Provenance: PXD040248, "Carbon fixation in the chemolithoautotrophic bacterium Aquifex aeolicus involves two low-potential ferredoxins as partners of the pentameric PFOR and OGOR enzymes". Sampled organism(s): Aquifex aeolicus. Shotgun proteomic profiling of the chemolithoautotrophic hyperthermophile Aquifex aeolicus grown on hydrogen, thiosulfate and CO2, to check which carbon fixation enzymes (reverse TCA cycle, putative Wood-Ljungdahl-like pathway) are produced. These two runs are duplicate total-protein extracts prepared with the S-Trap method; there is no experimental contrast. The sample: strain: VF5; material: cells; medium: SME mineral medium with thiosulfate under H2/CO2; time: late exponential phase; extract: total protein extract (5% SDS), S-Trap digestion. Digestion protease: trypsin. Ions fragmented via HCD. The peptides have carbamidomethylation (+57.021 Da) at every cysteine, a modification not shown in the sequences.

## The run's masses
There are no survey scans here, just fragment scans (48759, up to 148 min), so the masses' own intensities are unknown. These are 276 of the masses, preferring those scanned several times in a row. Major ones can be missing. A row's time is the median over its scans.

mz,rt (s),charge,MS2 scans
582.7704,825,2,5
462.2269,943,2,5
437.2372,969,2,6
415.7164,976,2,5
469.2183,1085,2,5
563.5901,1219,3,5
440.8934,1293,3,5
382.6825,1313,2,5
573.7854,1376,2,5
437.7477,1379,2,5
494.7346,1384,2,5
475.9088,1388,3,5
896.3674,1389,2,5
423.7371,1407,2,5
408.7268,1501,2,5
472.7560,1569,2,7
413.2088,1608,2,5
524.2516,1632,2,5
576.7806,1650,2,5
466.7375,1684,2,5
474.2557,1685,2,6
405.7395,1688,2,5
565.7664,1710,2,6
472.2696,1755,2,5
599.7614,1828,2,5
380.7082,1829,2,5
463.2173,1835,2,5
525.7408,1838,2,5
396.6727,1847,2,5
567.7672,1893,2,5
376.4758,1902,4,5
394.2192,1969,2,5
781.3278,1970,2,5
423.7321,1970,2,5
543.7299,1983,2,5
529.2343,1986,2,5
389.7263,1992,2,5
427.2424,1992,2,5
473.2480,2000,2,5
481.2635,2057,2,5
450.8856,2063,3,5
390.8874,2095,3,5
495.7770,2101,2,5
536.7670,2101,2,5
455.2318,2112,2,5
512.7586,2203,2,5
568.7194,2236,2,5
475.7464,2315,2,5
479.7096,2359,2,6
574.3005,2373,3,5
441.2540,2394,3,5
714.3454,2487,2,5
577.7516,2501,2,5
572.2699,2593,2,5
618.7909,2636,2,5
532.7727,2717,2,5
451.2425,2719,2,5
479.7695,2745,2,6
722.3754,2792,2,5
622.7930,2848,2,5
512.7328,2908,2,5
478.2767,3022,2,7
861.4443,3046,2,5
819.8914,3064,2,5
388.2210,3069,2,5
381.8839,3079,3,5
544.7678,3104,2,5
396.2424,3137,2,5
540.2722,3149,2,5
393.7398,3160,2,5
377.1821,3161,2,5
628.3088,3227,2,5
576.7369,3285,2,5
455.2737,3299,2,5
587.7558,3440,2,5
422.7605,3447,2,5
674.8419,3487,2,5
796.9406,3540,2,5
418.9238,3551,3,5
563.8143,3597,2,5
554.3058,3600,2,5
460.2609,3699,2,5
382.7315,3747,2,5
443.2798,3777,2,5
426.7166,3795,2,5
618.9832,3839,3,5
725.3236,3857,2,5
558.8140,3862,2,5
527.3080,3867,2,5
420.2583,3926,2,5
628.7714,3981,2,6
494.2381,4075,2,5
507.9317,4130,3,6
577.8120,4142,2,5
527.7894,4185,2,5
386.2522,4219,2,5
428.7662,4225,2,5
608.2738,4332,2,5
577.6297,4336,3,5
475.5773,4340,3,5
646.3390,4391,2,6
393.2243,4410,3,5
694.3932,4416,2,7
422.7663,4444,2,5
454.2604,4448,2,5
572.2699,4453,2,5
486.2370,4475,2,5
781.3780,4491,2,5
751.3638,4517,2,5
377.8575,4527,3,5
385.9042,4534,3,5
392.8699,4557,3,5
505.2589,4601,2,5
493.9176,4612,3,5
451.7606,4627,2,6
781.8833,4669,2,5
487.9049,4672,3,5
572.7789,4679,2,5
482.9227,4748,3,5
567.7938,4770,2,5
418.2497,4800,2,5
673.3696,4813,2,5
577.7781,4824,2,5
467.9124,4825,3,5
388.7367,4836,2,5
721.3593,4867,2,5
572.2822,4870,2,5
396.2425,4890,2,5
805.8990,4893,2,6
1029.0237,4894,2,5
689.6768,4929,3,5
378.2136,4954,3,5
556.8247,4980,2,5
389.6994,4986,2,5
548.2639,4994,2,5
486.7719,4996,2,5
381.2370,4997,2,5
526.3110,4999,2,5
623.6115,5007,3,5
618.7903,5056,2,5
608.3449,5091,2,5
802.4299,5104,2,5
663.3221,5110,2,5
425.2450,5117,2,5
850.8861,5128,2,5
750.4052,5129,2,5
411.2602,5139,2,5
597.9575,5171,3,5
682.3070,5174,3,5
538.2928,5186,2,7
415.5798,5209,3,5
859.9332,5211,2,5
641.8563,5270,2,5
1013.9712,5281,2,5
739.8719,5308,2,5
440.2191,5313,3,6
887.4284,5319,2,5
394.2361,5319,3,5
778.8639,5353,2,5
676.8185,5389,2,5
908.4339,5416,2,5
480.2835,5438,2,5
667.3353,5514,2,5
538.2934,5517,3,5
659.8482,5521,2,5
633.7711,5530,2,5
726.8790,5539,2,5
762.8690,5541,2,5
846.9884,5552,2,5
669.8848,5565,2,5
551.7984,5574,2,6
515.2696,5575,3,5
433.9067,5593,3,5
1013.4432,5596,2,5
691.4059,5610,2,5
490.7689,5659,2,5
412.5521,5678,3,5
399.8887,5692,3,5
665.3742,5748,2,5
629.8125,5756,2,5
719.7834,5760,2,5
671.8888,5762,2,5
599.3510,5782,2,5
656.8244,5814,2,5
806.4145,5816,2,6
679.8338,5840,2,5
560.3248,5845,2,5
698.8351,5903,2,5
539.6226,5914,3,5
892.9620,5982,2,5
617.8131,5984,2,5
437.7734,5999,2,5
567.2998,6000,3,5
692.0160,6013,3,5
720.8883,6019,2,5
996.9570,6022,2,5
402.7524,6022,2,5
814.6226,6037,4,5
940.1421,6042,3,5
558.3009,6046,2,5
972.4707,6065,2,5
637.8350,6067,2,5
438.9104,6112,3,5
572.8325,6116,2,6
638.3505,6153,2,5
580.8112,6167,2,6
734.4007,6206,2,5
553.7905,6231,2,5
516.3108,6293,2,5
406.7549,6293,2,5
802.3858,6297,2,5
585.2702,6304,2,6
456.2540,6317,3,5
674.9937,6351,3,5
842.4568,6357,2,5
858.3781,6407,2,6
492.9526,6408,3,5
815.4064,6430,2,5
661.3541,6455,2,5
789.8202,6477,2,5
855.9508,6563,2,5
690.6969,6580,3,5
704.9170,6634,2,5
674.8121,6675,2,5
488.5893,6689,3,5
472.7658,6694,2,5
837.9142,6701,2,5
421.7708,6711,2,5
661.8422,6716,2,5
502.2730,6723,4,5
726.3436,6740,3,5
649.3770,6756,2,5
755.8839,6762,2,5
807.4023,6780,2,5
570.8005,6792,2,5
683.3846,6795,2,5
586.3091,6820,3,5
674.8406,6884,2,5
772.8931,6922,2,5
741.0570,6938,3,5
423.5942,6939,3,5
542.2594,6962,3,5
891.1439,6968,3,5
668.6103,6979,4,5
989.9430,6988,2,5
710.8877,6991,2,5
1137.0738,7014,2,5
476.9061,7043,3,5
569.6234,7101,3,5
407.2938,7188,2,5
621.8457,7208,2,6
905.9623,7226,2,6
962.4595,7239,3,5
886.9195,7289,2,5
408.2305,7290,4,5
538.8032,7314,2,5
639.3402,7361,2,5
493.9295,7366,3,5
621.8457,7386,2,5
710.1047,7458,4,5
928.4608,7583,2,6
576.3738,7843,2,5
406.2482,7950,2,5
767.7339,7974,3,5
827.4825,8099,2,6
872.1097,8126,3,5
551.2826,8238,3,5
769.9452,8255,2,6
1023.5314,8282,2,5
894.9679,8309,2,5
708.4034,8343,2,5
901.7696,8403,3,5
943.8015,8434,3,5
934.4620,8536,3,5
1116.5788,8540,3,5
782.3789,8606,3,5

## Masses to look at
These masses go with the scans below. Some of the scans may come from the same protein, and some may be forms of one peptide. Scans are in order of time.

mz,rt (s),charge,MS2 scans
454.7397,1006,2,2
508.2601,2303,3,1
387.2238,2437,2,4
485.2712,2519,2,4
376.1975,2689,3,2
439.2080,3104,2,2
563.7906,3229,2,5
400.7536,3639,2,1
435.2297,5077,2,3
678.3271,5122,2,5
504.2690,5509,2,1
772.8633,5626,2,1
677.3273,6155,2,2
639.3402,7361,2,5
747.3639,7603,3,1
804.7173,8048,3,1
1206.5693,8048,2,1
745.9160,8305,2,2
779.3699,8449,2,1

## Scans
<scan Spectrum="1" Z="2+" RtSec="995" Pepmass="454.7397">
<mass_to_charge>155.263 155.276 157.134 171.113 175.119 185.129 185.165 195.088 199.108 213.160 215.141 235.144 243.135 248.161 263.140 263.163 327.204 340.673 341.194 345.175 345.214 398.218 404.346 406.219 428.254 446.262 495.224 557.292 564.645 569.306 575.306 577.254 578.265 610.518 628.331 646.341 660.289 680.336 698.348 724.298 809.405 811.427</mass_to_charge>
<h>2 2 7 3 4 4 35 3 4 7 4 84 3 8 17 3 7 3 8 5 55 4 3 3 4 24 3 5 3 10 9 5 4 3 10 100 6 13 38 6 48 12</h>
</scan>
Interpretation: VYAETPTK
Match confidence: 99%
Annotation: 248.161 (y2) | 345.214 (y3) | 446.262 (y4) | 575.306 (y5) | 646.341 (y6) | 809.405 (y7) | 263.140 (b2) | 327.204 (y3-H2O) | 428.254 (y4-H2O) | 557.292 (y5-H2O) | 628.331 (y6-H2O) | 235.144 (a2) | 171.113 (TP-CO internal) | 199.108 (TP internal)

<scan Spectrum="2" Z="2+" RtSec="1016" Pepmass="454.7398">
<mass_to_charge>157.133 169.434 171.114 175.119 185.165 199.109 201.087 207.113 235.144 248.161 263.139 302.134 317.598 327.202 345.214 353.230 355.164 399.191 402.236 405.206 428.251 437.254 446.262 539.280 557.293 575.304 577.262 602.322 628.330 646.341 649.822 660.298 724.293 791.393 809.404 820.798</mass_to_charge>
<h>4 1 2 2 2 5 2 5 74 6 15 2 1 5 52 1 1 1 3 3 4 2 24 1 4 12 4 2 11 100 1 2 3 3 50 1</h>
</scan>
The same precursor as scan 1 and at about the same time. The peaks in common include that scan's b2, y2, y3, y4, y5, y6 and y7.
Interpretation: VYAETPTK
Match confidence: 99%
Annotation: 248.161 (y2) | 345.214 (y3) | 446.262 (y4) | 575.304 (y5) | 646.341 (y6) | 809.404 (y7) | 405.206 (y7²⁺) | 263.139 (b2) | 327.202 (y3-H2O) | 428.251 (y4-H2O) | 557.293 (y5-H2O) | 628.330 (y6-H2O) | 791.393 (y7-H2O) | 235.144 (a2) | 171.114 (TP-CO internal) | 199.109 (TP internal) | 201.087 (AE internal) | 302.134 (AET internal) | 399.191 (AETP internal)

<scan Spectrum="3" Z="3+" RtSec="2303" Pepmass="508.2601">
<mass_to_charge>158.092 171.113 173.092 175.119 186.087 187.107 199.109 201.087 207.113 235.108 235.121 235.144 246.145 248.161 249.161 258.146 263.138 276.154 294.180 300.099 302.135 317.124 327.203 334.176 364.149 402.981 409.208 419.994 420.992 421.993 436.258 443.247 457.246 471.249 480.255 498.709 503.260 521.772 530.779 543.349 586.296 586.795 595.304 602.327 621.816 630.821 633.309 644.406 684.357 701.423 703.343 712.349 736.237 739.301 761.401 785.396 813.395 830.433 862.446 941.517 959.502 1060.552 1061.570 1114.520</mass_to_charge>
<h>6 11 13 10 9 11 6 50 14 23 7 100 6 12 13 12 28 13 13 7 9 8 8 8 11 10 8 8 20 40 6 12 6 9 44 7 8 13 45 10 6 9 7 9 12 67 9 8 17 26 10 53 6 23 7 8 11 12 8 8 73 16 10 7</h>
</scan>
Compared with scan 2, this peptide measures about 614.29 Da heavier. Shared peaks include scan 2's b2. Moved by the same mass, divided by the ion's charge: scan 2's y2 to 862.446 (y7 here), y3 to 959.502 (y8 here), y4 to 1060.552 (y9 here), y7²⁺ to 712.349 (y12²⁺ here).
Interpretation: VYAETPTKEEVEK
Match confidence: 99%
Annotation: 276.154 (y2) | 633.309 (y5) | 761.401 (y6) | 862.446 (y7) | 959.502 (y8) | 480.255 (y8²⁺) | 1060.552 (y9) | 530.779 (y9²⁺) | 595.304 (y10²⁺) | 630.821 (y11²⁺) | 712.349 (y12²⁺) | 263.138 (b2) | 334.176 (b3) | 258.146 (y2-H2O) | 471.249 (y8-H2O²⁺) | 521.772 (y9-H2O²⁺) | 586.296 (y10-H2O²⁺) | 586.795 (y10-NH3²⁺) | 621.816 (y11-H2O²⁺) | 703.343 (y12-H2O²⁺) | 235.144 (a2) | 171.113 (TP-CO internal) | 173.092 (AE-CO internal) | 199.109 (TP internal) | 201.087 (AE internal) | 207.113 (YA-CO internal) | 235.108 (YA internal) | 302.135 (AET internal) | 327.203 (PTK internal) | 364.149 (YAE internal) | 684.357 (PTKEEV internal)

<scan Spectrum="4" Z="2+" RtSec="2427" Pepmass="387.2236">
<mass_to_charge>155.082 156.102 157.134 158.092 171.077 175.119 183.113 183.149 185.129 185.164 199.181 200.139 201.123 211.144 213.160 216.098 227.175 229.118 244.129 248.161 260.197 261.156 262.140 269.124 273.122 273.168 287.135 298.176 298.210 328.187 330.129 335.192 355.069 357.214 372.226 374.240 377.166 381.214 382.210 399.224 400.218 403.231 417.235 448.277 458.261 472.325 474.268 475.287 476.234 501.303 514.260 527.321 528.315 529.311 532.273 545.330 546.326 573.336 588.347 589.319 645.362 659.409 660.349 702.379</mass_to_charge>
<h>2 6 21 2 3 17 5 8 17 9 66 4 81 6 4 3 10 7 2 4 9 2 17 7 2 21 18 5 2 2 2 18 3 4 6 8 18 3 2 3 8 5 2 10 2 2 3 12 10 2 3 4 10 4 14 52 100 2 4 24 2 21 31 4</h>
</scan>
Interpretation: IALVDDK
Match confidence: 99%
Annotation: 262.140 (y2) | 377.166 (y3) | 476.234 (y4) | 589.319 (y5) | 660.349 (y6) | 185.129 (b2) | 298.210 (b3) | 244.129 (y2-H2O) | 157.134 (a2)
Probably co-isolated: LIATNLK [z=2] - 227.175 (b2) | 260.197 (y2) | 374.240 (y3) | 475.287 (y4) | 546.326 (y5) | 659.409 (y6)

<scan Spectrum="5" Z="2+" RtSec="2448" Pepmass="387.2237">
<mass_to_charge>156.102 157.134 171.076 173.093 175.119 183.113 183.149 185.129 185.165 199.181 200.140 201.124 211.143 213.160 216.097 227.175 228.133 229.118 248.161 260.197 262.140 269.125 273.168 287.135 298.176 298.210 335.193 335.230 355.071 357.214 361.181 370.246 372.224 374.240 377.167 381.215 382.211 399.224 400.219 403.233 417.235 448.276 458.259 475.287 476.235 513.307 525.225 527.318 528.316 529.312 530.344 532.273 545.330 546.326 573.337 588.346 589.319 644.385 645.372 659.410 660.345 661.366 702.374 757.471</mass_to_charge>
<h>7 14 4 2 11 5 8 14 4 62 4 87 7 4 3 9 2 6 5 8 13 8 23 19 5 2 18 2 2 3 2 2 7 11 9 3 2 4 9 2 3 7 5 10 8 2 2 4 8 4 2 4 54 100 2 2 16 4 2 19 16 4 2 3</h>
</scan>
The same precursor as scan 4 and at about the same time. The peaks in common include scan 4's b2, b3, y2, y3, y4 and y5.
Interpretation: IALVDDK
Match confidence: 85%
Annotation: 262.140 (y2) | 377.167 (y3) | 476.235 (y4) | 589.319 (y5) | 185.129 (b2) | 298.210 (b3) | 157.134 (a2)
Probably co-isolated: LIATNLK [z=2] - 227.175 (b2) | 260.197 (y2) | 374.240 (y3) | 475.287 (y4) | 513.307 (b5) | 546.326 (y5) | 659.410 (y6)

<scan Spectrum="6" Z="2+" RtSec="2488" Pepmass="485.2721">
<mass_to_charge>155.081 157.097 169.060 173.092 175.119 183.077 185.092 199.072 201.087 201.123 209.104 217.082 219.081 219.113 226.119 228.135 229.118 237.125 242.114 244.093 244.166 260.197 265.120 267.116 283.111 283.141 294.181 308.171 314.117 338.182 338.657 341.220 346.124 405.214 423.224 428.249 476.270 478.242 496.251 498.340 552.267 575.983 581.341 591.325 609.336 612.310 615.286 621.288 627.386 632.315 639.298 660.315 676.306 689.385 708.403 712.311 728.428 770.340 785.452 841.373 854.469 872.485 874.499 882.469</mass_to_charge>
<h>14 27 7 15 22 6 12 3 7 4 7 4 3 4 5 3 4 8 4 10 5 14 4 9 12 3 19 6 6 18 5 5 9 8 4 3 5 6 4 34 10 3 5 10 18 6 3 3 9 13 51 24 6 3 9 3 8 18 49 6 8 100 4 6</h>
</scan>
Interpretation: PSGTEPLIR
Match confidence: 99%
Annotation: 175.119 (y1) | 498.340 (y4) | 627.386 (y5) | 728.428 (y6) | 785.452 (y7) | 872.485 (y8) | 185.092 (b2) | 242.114 (b3) | 854.469 (y8-H2O) | 157.097 (a2) | 476.270 (precursor-H2O²⁺)

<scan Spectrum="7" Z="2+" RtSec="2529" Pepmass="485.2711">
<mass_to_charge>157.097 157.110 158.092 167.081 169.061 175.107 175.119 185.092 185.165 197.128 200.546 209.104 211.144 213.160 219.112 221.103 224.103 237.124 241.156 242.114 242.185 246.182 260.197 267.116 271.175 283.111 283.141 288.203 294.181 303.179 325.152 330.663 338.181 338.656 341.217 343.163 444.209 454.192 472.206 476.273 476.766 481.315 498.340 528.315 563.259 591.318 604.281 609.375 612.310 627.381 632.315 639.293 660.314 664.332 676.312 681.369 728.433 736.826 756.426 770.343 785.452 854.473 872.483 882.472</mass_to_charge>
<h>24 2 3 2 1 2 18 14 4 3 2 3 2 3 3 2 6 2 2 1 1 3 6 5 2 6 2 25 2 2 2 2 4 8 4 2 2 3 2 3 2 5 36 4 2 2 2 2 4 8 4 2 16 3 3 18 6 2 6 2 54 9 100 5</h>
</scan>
Same precursor as scan 6. The peaks in common include that scan's b2, b3, y1, y4, y5, y6, y7 and y8.
Interpretation: PSGTEPLIR
Match confidence: 99%
Annotation: 175.119 (y1) | 288.203 (y2) | 498.340 (y4) | 627.381 (y5) | 728.433 (y6) | 785.452 (y7) | 872.483 (y8) | 185.092 (b2) | 242.114 (b3) | 343.163 (b4) | 472.206 (b5) | 157.110 (y1-H2O) | 158.092 (y1-NH3) | 271.175 (y2-NH3) | 481.315 (y4-NH3) | 609.375 (y5-H2O) | 854.473 (y8-H2O) | 167.081 (b2-H2O) | 224.103 (b3-H2O) | 325.152 (b4-H2O) | 454.192 (b5-H2O) | 664.332 (b7-H2O) | 157.097 (a2) | 444.209 (a5) | 476.273 (precursor-H2O²⁺) | 211.144 (PL internal)

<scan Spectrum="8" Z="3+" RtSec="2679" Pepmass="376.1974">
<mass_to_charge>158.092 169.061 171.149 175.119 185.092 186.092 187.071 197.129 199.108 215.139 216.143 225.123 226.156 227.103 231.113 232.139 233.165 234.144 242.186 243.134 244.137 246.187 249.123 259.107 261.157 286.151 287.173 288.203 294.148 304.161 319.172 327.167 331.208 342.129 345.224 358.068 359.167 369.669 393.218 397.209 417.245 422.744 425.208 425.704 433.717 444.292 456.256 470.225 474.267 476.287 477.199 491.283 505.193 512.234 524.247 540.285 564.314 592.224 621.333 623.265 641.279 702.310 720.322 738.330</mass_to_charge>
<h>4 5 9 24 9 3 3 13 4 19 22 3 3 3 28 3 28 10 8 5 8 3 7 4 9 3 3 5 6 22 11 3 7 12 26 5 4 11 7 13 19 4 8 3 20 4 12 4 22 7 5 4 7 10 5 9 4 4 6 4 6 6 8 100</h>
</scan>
Interpretation: FIKPEDYSK
Match confidence: 90%
Annotation: 234.144 (y2) | 397.209 (y3) | 199.108 (y3²⁺) | 512.234 (y4) | 641.279 (y5) | 738.330 (y6) | 369.669 (y6²⁺) | 433.717 (y7²⁺) | 261.157 (b2) | 623.265 (y5-H2O) | 720.322 (y6-H2O) | 425.208 (y7-NH3²⁺) | 233.165 (a2) | 342.129 (PED internal) | 470.225 (KPED internal) | 505.193 (PEDY internal) | 592.224 (PEDYS internal)

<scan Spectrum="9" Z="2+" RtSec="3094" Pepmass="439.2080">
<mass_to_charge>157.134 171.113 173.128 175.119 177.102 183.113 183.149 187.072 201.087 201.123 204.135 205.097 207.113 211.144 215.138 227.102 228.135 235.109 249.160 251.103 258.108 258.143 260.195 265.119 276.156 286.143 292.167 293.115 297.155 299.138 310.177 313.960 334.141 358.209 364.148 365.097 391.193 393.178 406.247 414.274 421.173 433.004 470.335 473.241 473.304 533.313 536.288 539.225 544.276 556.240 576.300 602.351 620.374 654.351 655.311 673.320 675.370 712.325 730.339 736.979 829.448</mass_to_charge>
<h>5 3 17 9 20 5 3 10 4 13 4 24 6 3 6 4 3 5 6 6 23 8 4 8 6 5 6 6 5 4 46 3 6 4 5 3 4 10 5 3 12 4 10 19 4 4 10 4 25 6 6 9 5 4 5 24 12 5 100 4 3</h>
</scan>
Interpretation: FGEAYYK
Match confidence: 99%
Annotation: 310.177 (y2) | 473.241 (y3) | 544.276 (y4) | 673.320 (y5) | 730.339 (y6) | 205.097 (b2) | 334.141 (b3) | 292.167 (y2-H2O) | 655.311 (y5-H2O) | 712.325 (y6-H2O) | 177.102 (a2) | 187.072 (GE internal) | 201.087 (EA internal) | 207.113 (AY-CO internal) | 235.109 (AY internal) | 258.108 (GEA internal) | 364.148 (EAY internal) | 421.173 (GEAY internal)

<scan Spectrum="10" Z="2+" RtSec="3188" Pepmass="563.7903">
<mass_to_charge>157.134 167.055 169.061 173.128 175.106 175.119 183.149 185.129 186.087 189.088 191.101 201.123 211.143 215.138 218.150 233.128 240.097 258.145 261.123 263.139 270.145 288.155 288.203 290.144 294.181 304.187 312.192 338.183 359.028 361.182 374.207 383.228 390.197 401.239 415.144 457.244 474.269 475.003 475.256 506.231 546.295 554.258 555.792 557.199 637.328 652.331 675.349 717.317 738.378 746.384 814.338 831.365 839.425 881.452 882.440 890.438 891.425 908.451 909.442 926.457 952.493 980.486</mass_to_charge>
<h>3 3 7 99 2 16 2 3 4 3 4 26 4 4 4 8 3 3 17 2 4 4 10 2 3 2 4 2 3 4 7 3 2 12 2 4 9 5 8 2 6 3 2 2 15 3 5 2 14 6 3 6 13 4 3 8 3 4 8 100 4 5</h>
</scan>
Interpretation: TVSTTYLADR
Match confidence: 99%
Annotation: 175.119 (y1) | 290.144 (y2) | 361.182 (y3) | 474.269 (y4) | 637.328 (y5) | 738.378 (y6) | 839.425 (y7) | 926.457 (y8) | 201.123 (b2) | 288.155 (b3) | 457.244 (y4-NH3) | 908.451 (y8-H2O) | 270.145 (b3-H2O) | 173.128 (a2) | 157.134 (LA-CO internal) | 185.129 (LA internal) | 189.088 (ST internal)

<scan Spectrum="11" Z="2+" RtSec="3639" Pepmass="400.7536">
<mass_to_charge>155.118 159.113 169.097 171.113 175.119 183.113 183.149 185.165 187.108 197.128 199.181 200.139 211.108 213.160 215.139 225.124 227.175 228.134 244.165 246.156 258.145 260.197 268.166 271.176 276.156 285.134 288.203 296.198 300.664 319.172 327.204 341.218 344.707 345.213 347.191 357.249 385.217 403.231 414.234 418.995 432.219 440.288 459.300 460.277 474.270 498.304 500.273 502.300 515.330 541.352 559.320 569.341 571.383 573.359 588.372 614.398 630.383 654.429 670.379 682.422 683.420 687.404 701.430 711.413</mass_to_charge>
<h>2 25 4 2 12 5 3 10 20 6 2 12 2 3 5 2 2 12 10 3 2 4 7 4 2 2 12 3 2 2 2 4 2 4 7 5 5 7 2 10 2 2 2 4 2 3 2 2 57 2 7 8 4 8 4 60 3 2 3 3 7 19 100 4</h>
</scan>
Interpretation: VSVINIR
Match confidence: 99%
Annotation: 175.119 (y1) | 288.203 (y2) | 515.330 (y4) | 614.398 (y5) | 701.430 (y6) | 187.108 (b2) | 271.176 (y2-NH3) | 385.217 (y3-NH3) | 498.304 (y4-NH3) | 683.420 (y6-H2O) | 169.097 (b2-H2O) | 268.166 (b3-H2O) | 159.113 (a2) | 185.165 (VI-CO internal) | 200.139 (IN-CO internal) | 213.160 (VI internal) | 228.134 (IN internal) | 327.204 (VIN internal) | 341.218 (INI internal) | 414.234 (SVIN internal) | 440.288 (VINI internal)

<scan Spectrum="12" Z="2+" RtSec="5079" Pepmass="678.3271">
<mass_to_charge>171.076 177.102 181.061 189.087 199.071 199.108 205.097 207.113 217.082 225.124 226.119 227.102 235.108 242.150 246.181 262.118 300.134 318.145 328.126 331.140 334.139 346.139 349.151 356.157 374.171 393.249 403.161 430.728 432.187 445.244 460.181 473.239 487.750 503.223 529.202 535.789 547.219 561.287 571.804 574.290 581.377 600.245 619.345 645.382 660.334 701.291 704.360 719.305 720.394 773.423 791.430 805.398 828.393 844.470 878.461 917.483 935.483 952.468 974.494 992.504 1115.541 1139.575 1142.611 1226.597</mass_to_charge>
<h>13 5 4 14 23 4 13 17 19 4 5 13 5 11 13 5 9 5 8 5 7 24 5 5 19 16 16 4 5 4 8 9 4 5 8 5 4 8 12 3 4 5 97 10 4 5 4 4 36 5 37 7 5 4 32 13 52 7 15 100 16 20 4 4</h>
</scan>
Interpretation: ESFGGSATPEFVK
Match confidence: 99%
Annotation: 246.181 (y2) | 393.249 (y3) | 619.345 (y5) | 720.394 (y6) | 791.430 (y7) | 878.461 (y8) | 935.483 (y9) | 992.504 (y10) | 1139.575 (y11) | 1226.597 (y12) | 217.082 (b2) | 773.423 (y7-H2O) | 430.728 (y8-H2O²⁺) | 974.494 (y10-H2O) | 487.750 (y10-H2O²⁺) | 561.287 (y11-H2O²⁺) | 199.071 (b2-H2O) | 346.139 (b3-H2O) | 403.161 (b4-H2O) | 460.181 (b5-H2O) | 547.219 (b6-H2O) | 719.305 (b8-H2O) | 189.087 (a2) | 177.102 (FG-CO internal) | 199.108 (TP internal) | 205.097 (FG internal) | 207.113 (SF-CO internal) | 227.102 (PE internal) | 235.108 (SF internal) | 262.118 (FGG internal) | 349.151 (SFGG internal) | 374.171 (PEF internal) | 473.239 (PEFV internal)

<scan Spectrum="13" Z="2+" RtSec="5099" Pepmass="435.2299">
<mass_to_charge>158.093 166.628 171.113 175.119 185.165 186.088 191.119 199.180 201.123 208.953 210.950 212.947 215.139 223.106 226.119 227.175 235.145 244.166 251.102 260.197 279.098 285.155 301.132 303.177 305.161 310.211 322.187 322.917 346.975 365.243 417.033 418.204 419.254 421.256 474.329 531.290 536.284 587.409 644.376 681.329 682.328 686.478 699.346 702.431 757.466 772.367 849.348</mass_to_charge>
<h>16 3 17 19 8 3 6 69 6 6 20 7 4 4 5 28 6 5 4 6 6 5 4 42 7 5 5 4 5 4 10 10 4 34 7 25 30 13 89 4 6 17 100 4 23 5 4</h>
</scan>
Interpretation: AVYDVFR
Match confidence: 99%
Annotation: 175.119 (y1) | 322.187 (y2) | 421.256 (y3) | 536.284 (y4) | 699.346 (y5) | 171.113 (b2) | 158.093 (y1-NH3) | 305.161 (y2-NH3) | 681.329 (y5-H2O)

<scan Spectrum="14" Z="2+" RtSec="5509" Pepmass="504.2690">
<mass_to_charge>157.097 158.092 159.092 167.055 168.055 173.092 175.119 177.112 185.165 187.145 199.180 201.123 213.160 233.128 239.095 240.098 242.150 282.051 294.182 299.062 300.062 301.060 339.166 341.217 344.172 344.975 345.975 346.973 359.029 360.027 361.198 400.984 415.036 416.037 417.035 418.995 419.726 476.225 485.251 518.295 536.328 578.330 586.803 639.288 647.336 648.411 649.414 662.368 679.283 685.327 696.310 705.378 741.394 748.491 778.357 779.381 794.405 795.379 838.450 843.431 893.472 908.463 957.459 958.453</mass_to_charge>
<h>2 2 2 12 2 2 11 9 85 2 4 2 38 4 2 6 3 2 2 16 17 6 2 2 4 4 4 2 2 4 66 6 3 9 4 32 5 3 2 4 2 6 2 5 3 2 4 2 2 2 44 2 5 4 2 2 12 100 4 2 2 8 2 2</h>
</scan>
Interpretation: VIVGYDWR
Match confidence: 99%
Annotation: 175.119 (y1) | 361.198 (y2) | 476.225 (y3) | 639.288 (y4) | 696.310 (y5) | 795.379 (y6) | 908.463 (y7) | 213.160 (b2) | 647.336 (b6) | 158.092 (y1-NH3) | 344.172 (y2-NH3) | 679.283 (y5-NH3) | 778.357 (y6-NH3) | 185.165 (a2) | 157.097 (VG internal) | 159.092 (imm(W))

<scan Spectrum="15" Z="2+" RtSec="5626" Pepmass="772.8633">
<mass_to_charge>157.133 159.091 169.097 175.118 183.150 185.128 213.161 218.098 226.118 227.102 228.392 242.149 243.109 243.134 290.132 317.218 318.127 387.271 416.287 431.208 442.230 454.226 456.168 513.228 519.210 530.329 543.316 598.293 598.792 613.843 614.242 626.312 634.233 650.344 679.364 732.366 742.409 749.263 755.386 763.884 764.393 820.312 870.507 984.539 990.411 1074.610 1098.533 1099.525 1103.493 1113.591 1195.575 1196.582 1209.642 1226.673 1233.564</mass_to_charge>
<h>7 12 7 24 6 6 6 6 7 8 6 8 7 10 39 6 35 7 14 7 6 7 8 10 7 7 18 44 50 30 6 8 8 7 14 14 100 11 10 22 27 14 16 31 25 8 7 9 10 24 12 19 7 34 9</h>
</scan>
Interpretation: ALGAELGIAN[+0.9840]DGDGDR
Match confidence: 90%
Annotation: 175.118 (y1) | 519.210 (y5) | 634.233 (y6) | 749.263 (y7) | 820.312 (y8) | 990.411 (y10) | 1103.493 (y11) | 185.128 (b2) | 242.149 (b3) | 442.230 (b5) | 157.133 (a2)

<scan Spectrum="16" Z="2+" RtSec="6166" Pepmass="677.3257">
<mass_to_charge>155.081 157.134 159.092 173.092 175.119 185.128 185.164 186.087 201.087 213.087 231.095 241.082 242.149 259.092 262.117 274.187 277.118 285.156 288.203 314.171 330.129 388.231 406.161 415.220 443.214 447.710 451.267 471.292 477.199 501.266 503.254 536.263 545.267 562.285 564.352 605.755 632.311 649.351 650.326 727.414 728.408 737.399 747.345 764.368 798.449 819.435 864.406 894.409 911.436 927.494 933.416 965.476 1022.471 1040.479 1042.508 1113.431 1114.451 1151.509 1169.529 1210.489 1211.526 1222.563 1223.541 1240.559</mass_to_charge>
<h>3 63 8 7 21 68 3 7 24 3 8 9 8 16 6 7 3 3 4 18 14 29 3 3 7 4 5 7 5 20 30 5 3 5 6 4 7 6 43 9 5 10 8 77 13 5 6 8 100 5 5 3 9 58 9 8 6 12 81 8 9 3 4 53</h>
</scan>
Interpretation: IAEEFNFDNVR
Match confidence: 99%
Annotation: 175.119 (y1) | 274.187 (y2) | 388.231 (y3) | 503.254 (y4) | 650.326 (y5) | 764.368 (y6) | 911.436 (y7) | 1040.479 (y8) | 1169.529 (y9) | 1240.559 (y10) | 185.128 (b2) | 314.171 (b3) | 443.214 (b4) | 632.311 (y5-H2O) | 747.345 (y6-NH3) | 894.409 (y7-NH3) | 447.710 (y7-NH3²⁺) | 1022.471 (y8-H2O) | 1151.509 (y9-H2O) | 1223.541 (y10-NH3) | 157.134 (a2) | 415.220 (a4) | 173.092 (AE-CO internal) | 201.087 (AE internal) | 231.095 (EE-CO internal) | 241.082 (EE-H2O internal) | 259.092 (EE internal) | 262.117 (FN internal) | 277.118 (EF internal) | 330.129 (AEE internal) | 406.161 (EEF internal) | 477.199 (AEEF internal)

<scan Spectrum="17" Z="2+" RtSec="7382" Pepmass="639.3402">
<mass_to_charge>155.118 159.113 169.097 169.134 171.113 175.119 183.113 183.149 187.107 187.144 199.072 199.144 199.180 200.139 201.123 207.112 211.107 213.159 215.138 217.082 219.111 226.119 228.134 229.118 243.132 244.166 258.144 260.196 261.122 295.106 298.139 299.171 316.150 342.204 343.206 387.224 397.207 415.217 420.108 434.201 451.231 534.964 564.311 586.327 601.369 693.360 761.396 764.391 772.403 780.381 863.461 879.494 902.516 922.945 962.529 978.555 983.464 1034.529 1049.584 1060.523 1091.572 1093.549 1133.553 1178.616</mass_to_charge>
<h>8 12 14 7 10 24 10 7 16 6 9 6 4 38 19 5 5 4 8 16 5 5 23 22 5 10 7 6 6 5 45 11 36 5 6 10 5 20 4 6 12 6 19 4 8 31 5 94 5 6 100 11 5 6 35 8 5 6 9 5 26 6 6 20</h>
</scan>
Interpretation: VSEVVAEIFER
Match confidence: 99%
Annotation: 175.119 (y1) | 451.231 (y3) | 564.311 (y4) | 693.360 (y5) | 764.391 (y6) | 863.461 (y7) | 962.529 (y8) | 1091.572 (y9) | 1178.616 (y10) | 187.107 (b2) | 316.150 (b3) | 415.217 (b4) | 434.201 (y3-NH3) | 169.097 (b2-H2O) | 298.139 (b3-H2O) | 397.207 (b4-H2O) | 159.113 (a2) | 387.224 (a4) | 171.113 (VA internal) | 199.072 (SE-H2O internal) | 199.144 (VV internal) | 201.123 (EV-CO internal) | 211.107 (EV-H2O internal) | 215.138 (EI-CO internal) | 217.082 (SE internal) | 229.118 (EV internal) | 243.132 (EI internal)

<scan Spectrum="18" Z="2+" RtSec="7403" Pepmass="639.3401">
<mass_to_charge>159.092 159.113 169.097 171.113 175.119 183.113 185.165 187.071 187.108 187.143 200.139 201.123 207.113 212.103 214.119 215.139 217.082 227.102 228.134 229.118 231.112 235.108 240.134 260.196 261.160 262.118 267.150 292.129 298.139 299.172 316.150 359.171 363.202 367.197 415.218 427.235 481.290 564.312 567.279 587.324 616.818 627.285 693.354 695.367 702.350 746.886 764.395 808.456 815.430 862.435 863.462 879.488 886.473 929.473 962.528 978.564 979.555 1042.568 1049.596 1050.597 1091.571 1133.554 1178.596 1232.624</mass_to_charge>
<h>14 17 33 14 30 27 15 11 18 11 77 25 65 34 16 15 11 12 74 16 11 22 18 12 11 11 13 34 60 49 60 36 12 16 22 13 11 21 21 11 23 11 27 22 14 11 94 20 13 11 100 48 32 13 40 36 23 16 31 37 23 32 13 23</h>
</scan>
The same precursor as scan 17 and at about the same time. Recurring here: scan 17's y1, y4, y5, y6, y7, y8, y9 and y10.
Interpretation: VSEVVAEIFER
Match confidence: 99%
Annotation: 175.119 (y1) | 564.312 (y4) | 693.354 (y5) | 764.395 (y6) | 863.462 (y7) | 962.528 (y8) | 1091.571 (y9) | 1178.596 (y10) | 187.108 (b2) | 316.150 (b3) | 415.218 (b4) | 169.097 (b2-H2O) | 298.139 (b3-H2O) | 159.113 (a2)

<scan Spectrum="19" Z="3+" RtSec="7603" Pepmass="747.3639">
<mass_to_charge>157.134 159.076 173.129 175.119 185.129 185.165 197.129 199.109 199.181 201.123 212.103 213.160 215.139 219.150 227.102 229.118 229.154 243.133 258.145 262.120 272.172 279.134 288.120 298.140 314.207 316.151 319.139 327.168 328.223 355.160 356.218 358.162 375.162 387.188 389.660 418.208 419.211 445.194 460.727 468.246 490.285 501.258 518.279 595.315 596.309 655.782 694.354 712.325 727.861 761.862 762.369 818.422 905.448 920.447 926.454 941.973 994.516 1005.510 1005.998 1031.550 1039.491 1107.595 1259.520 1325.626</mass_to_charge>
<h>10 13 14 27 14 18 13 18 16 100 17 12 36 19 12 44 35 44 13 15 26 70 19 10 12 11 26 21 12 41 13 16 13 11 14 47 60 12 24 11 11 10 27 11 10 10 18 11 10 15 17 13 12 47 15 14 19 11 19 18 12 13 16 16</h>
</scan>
Interpretation: DIESVEIKEFEPEYQEVR with an M+1 precursor
Match confidence: 80%
Annotation: 175.119 (y1) | 694.354 (y5) | 920.447 (y7) | 460.727 (y7²⁺) | 1325.626 (y10) | 1005.998 (y16²⁺) | 229.118 (b2) | 358.162 (b3) | 445.194 (b4) | 201.123 (a2) | 298.140 (ESV-H2O internal) | 316.151 (ESV internal)

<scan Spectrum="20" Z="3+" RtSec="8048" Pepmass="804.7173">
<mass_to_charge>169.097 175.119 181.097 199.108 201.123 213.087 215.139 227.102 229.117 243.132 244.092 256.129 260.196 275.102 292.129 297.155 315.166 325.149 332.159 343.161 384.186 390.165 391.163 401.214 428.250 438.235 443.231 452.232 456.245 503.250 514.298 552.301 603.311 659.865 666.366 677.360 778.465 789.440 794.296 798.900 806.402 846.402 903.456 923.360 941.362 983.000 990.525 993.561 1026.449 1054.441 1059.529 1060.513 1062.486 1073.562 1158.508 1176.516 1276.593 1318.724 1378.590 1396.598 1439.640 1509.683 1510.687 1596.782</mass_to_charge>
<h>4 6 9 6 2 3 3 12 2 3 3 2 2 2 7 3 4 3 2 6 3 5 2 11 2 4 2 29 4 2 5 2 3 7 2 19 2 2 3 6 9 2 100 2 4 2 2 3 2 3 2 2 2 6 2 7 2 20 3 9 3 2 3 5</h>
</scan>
Interpretation: EGGVIFGGEESGGYGIPEYLPER
Match confidence: 99%
Annotation: 175.119 (y1) | 401.214 (y3) | 514.298 (y4) | 677.360 (y5) | 806.402 (y6) | 903.456 (y7) | 452.232 (y7²⁺) | 1073.562 (y9) | 244.092 (b3) | 343.161 (b4) | 456.245 (b5) | 603.311 (b6) | 846.402 (b9) | 1176.516 (b13) | 1396.598 (b15) | 1509.683 (b16) | 384.186 (y3-NH3) | 443.231 (y7-H2O²⁺) | 325.149 (b4-H2O) | 438.235 (b5-H2O) | 1158.508 (b13-H2O) | 1378.590 (b15-H2O) | 315.166 (a4) | 428.250 (a5) | 199.108 (PE-CO internal) | 227.102 (PE internal) | 390.165 (PEY internal) | 391.163 (FGGE internal) | 503.250 (IPEY internal) | 1510.687 (b16 13C)

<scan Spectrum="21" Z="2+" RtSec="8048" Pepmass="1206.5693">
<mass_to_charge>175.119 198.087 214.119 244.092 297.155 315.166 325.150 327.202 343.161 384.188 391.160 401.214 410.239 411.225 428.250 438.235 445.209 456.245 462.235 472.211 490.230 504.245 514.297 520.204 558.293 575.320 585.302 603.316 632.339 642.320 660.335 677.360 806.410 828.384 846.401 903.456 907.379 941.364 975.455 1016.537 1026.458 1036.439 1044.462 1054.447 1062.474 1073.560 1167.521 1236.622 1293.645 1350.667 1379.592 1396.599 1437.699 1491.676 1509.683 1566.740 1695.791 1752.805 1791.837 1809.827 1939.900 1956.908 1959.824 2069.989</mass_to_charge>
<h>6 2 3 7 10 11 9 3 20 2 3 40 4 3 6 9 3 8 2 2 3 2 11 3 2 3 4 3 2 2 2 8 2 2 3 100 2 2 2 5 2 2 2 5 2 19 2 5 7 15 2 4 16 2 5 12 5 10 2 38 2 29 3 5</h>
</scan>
The same neutral mass as scan 20, in a different charge state and at about the same time. Recurring here: scan 20's b16, y1, y3, y4, y5, y6, y7 and y9.
Interpretation: EGGVIFGGEESGGYGIPEYLPER
Match confidence: 99%
Annotation: 175.119 (y1) | 401.214 (y3) | 514.297 (y4) | 677.360 (y5) | 806.410 (y6) | 903.456 (y7) | 1016.537 (y8) | 1073.560 (y9) | 1236.622 (y10) | 1293.645 (y11) | 1350.667 (y12) | 1437.699 (y13) | 1566.740 (y14) | 1695.791 (y15) | 1752.805 (y16) | 1809.827 (y17) | 1956.908 (y18) | 2069.989 (y19) | 244.092 (b3) | 343.161 (b4) | 456.245 (b5) | 603.316 (b6) | 660.335 (b7) | 846.401 (b9) | 1062.474 (b11) | 1396.599 (b15) | 1509.683 (b16) | 384.188 (y3-NH3) | 325.150 (b4-H2O) | 438.235 (b5-H2O) | 585.302 (b6-H2O) | 642.320 (b7-H2O) | 828.384 (b9-H2O) | 1044.462 (b11-H2O) | 1491.676 (b16-H2O) | 315.166 (a4) | 428.250 (a5) | 575.320 (a6) | 632.339 (a7) | 214.119 (GGV internal) | 327.202 (GGVI internal) | 391.160 (FGGE internal)

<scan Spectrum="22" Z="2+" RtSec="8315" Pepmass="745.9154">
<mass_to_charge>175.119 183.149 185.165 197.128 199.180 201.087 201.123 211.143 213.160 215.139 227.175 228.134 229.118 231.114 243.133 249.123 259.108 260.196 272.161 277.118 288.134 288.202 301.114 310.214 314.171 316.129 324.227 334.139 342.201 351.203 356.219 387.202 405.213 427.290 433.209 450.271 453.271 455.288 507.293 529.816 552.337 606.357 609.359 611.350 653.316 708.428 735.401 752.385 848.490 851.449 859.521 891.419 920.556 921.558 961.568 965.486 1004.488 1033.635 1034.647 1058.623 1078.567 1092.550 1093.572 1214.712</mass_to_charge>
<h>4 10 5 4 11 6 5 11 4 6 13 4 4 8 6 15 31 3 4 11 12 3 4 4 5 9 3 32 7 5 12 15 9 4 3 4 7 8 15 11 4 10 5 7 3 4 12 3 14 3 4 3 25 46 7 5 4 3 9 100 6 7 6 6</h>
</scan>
Interpretation: EFGVPLIEVGVGFK
Match confidence: 99%
Annotation: 351.203 (y3) | 450.271 (y4) | 507.293 (y5) | 606.357 (y6) | 735.401 (y7) | 848.490 (y8) | 961.568 (y9) | 1058.623 (y10) | 529.816 (y10²⁺) | 1214.712 (y12) | 277.118 (b2) | 334.139 (b3) | 433.209 (b4) | 259.108 (b2-H2O) | 316.129 (b3-H2O) | 249.123 (a2) | 405.213 (a4) | 183.149 (PL-CO internal) | 197.128 (VP internal) | 199.180 (LI-CO internal) | 201.123 (EV-CO internal) | 211.143 (PL internal) | 215.139 (IE-CO internal) | 227.175 (LI internal) | 229.118 (EV internal) | 243.133 (IE internal) | 310.214 (VPL internal) | 324.227 (PLI internal) | 342.201 (IEV internal) | 356.219 (LIE internal) | 453.271 (PLIE internal) | 455.288 (LIEV internal) | 552.337 (PLIEV internal) | 609.359 (PLIEVG internal)

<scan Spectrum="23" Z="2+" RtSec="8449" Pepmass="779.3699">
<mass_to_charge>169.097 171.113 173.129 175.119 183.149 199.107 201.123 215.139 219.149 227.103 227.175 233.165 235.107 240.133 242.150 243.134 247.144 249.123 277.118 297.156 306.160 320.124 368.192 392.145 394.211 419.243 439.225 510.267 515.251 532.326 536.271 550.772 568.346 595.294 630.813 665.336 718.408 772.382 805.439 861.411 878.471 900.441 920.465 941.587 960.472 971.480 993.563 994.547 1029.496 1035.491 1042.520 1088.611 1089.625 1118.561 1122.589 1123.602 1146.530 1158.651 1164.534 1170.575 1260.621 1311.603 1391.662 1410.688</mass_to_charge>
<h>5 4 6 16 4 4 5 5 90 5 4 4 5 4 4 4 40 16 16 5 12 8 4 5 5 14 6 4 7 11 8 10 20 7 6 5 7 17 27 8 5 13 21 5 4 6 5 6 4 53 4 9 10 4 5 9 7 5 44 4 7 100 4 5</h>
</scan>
Interpretation: FVFEDDSWLLMR
Match confidence: 90%
Annotation: 175.119 (y1) | 306.160 (y2) | 419.243 (y3) | 532.326 (y4) | 718.408 (y5) | 805.439 (y6) | 920.465 (y7) | 1035.491 (y8) | 1164.534 (y9) | 1311.603 (y10) | 247.144 (b2) | 394.211 (b3) | 1146.530 (y9-H2O) | 219.149 (a2) | 227.175 (LL internal) | 249.123 (FE-CO internal) | 277.118 (FE internal) | 392.145 (FED internal)

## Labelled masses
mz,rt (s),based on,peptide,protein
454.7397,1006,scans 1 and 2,VYAETPTK,pmu
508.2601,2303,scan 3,VYAETPTKEEVEK,pmu
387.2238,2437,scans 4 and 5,IALVDDK,pmu
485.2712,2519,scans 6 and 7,PSGTEPLIR,pmu
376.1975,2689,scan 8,FIKPEDYSK,guaB
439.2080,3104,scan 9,FGEAYYK,pmu
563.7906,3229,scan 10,TVSTTYLADR,pmu
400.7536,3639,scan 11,VSVINIR,pmu
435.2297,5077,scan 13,AVYDVFR,pmu
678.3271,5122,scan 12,ESFGGSATPEFVK,pmu
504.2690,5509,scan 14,VIVGYDWR,pmu
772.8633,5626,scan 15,ALGAELGIAN[+0.9840]DGDGDR,pmu
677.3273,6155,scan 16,IAEEFNFDNVR,pmu
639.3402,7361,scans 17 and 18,VSEVVAEIFER,pmu
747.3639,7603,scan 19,DIESVEIKEFEPEYQEVR with an M+1 precursor (uncertain),"pmu, if the peptide is right"
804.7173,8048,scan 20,EGGVIFGGEESGGYGIPEYLPER,pmu
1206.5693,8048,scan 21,EGGVIFGGEESGGYGIPEYLPER,pmu
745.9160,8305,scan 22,EFGVPLIEVGVGFK,pmu
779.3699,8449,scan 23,FVFEDDSWLLMR,pmu

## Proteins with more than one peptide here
- Scans 1, 2, 3, 4, 5, 6, 7, 9, 10, 11, 12, 13, 14, 15, 16, 17, 18, 20, 21, 22 and 23: 16 peptides of Phosphoglucomutase/phosphomannomutase (pmu, O66791). These scans cover residues 54-64, 82-89, 98-104, 153-165, 235-241, 269-291, 321-330, 334-347, 356-378, 398-415 and 456-489 of its 499 residues. Scan 19 may belong here too.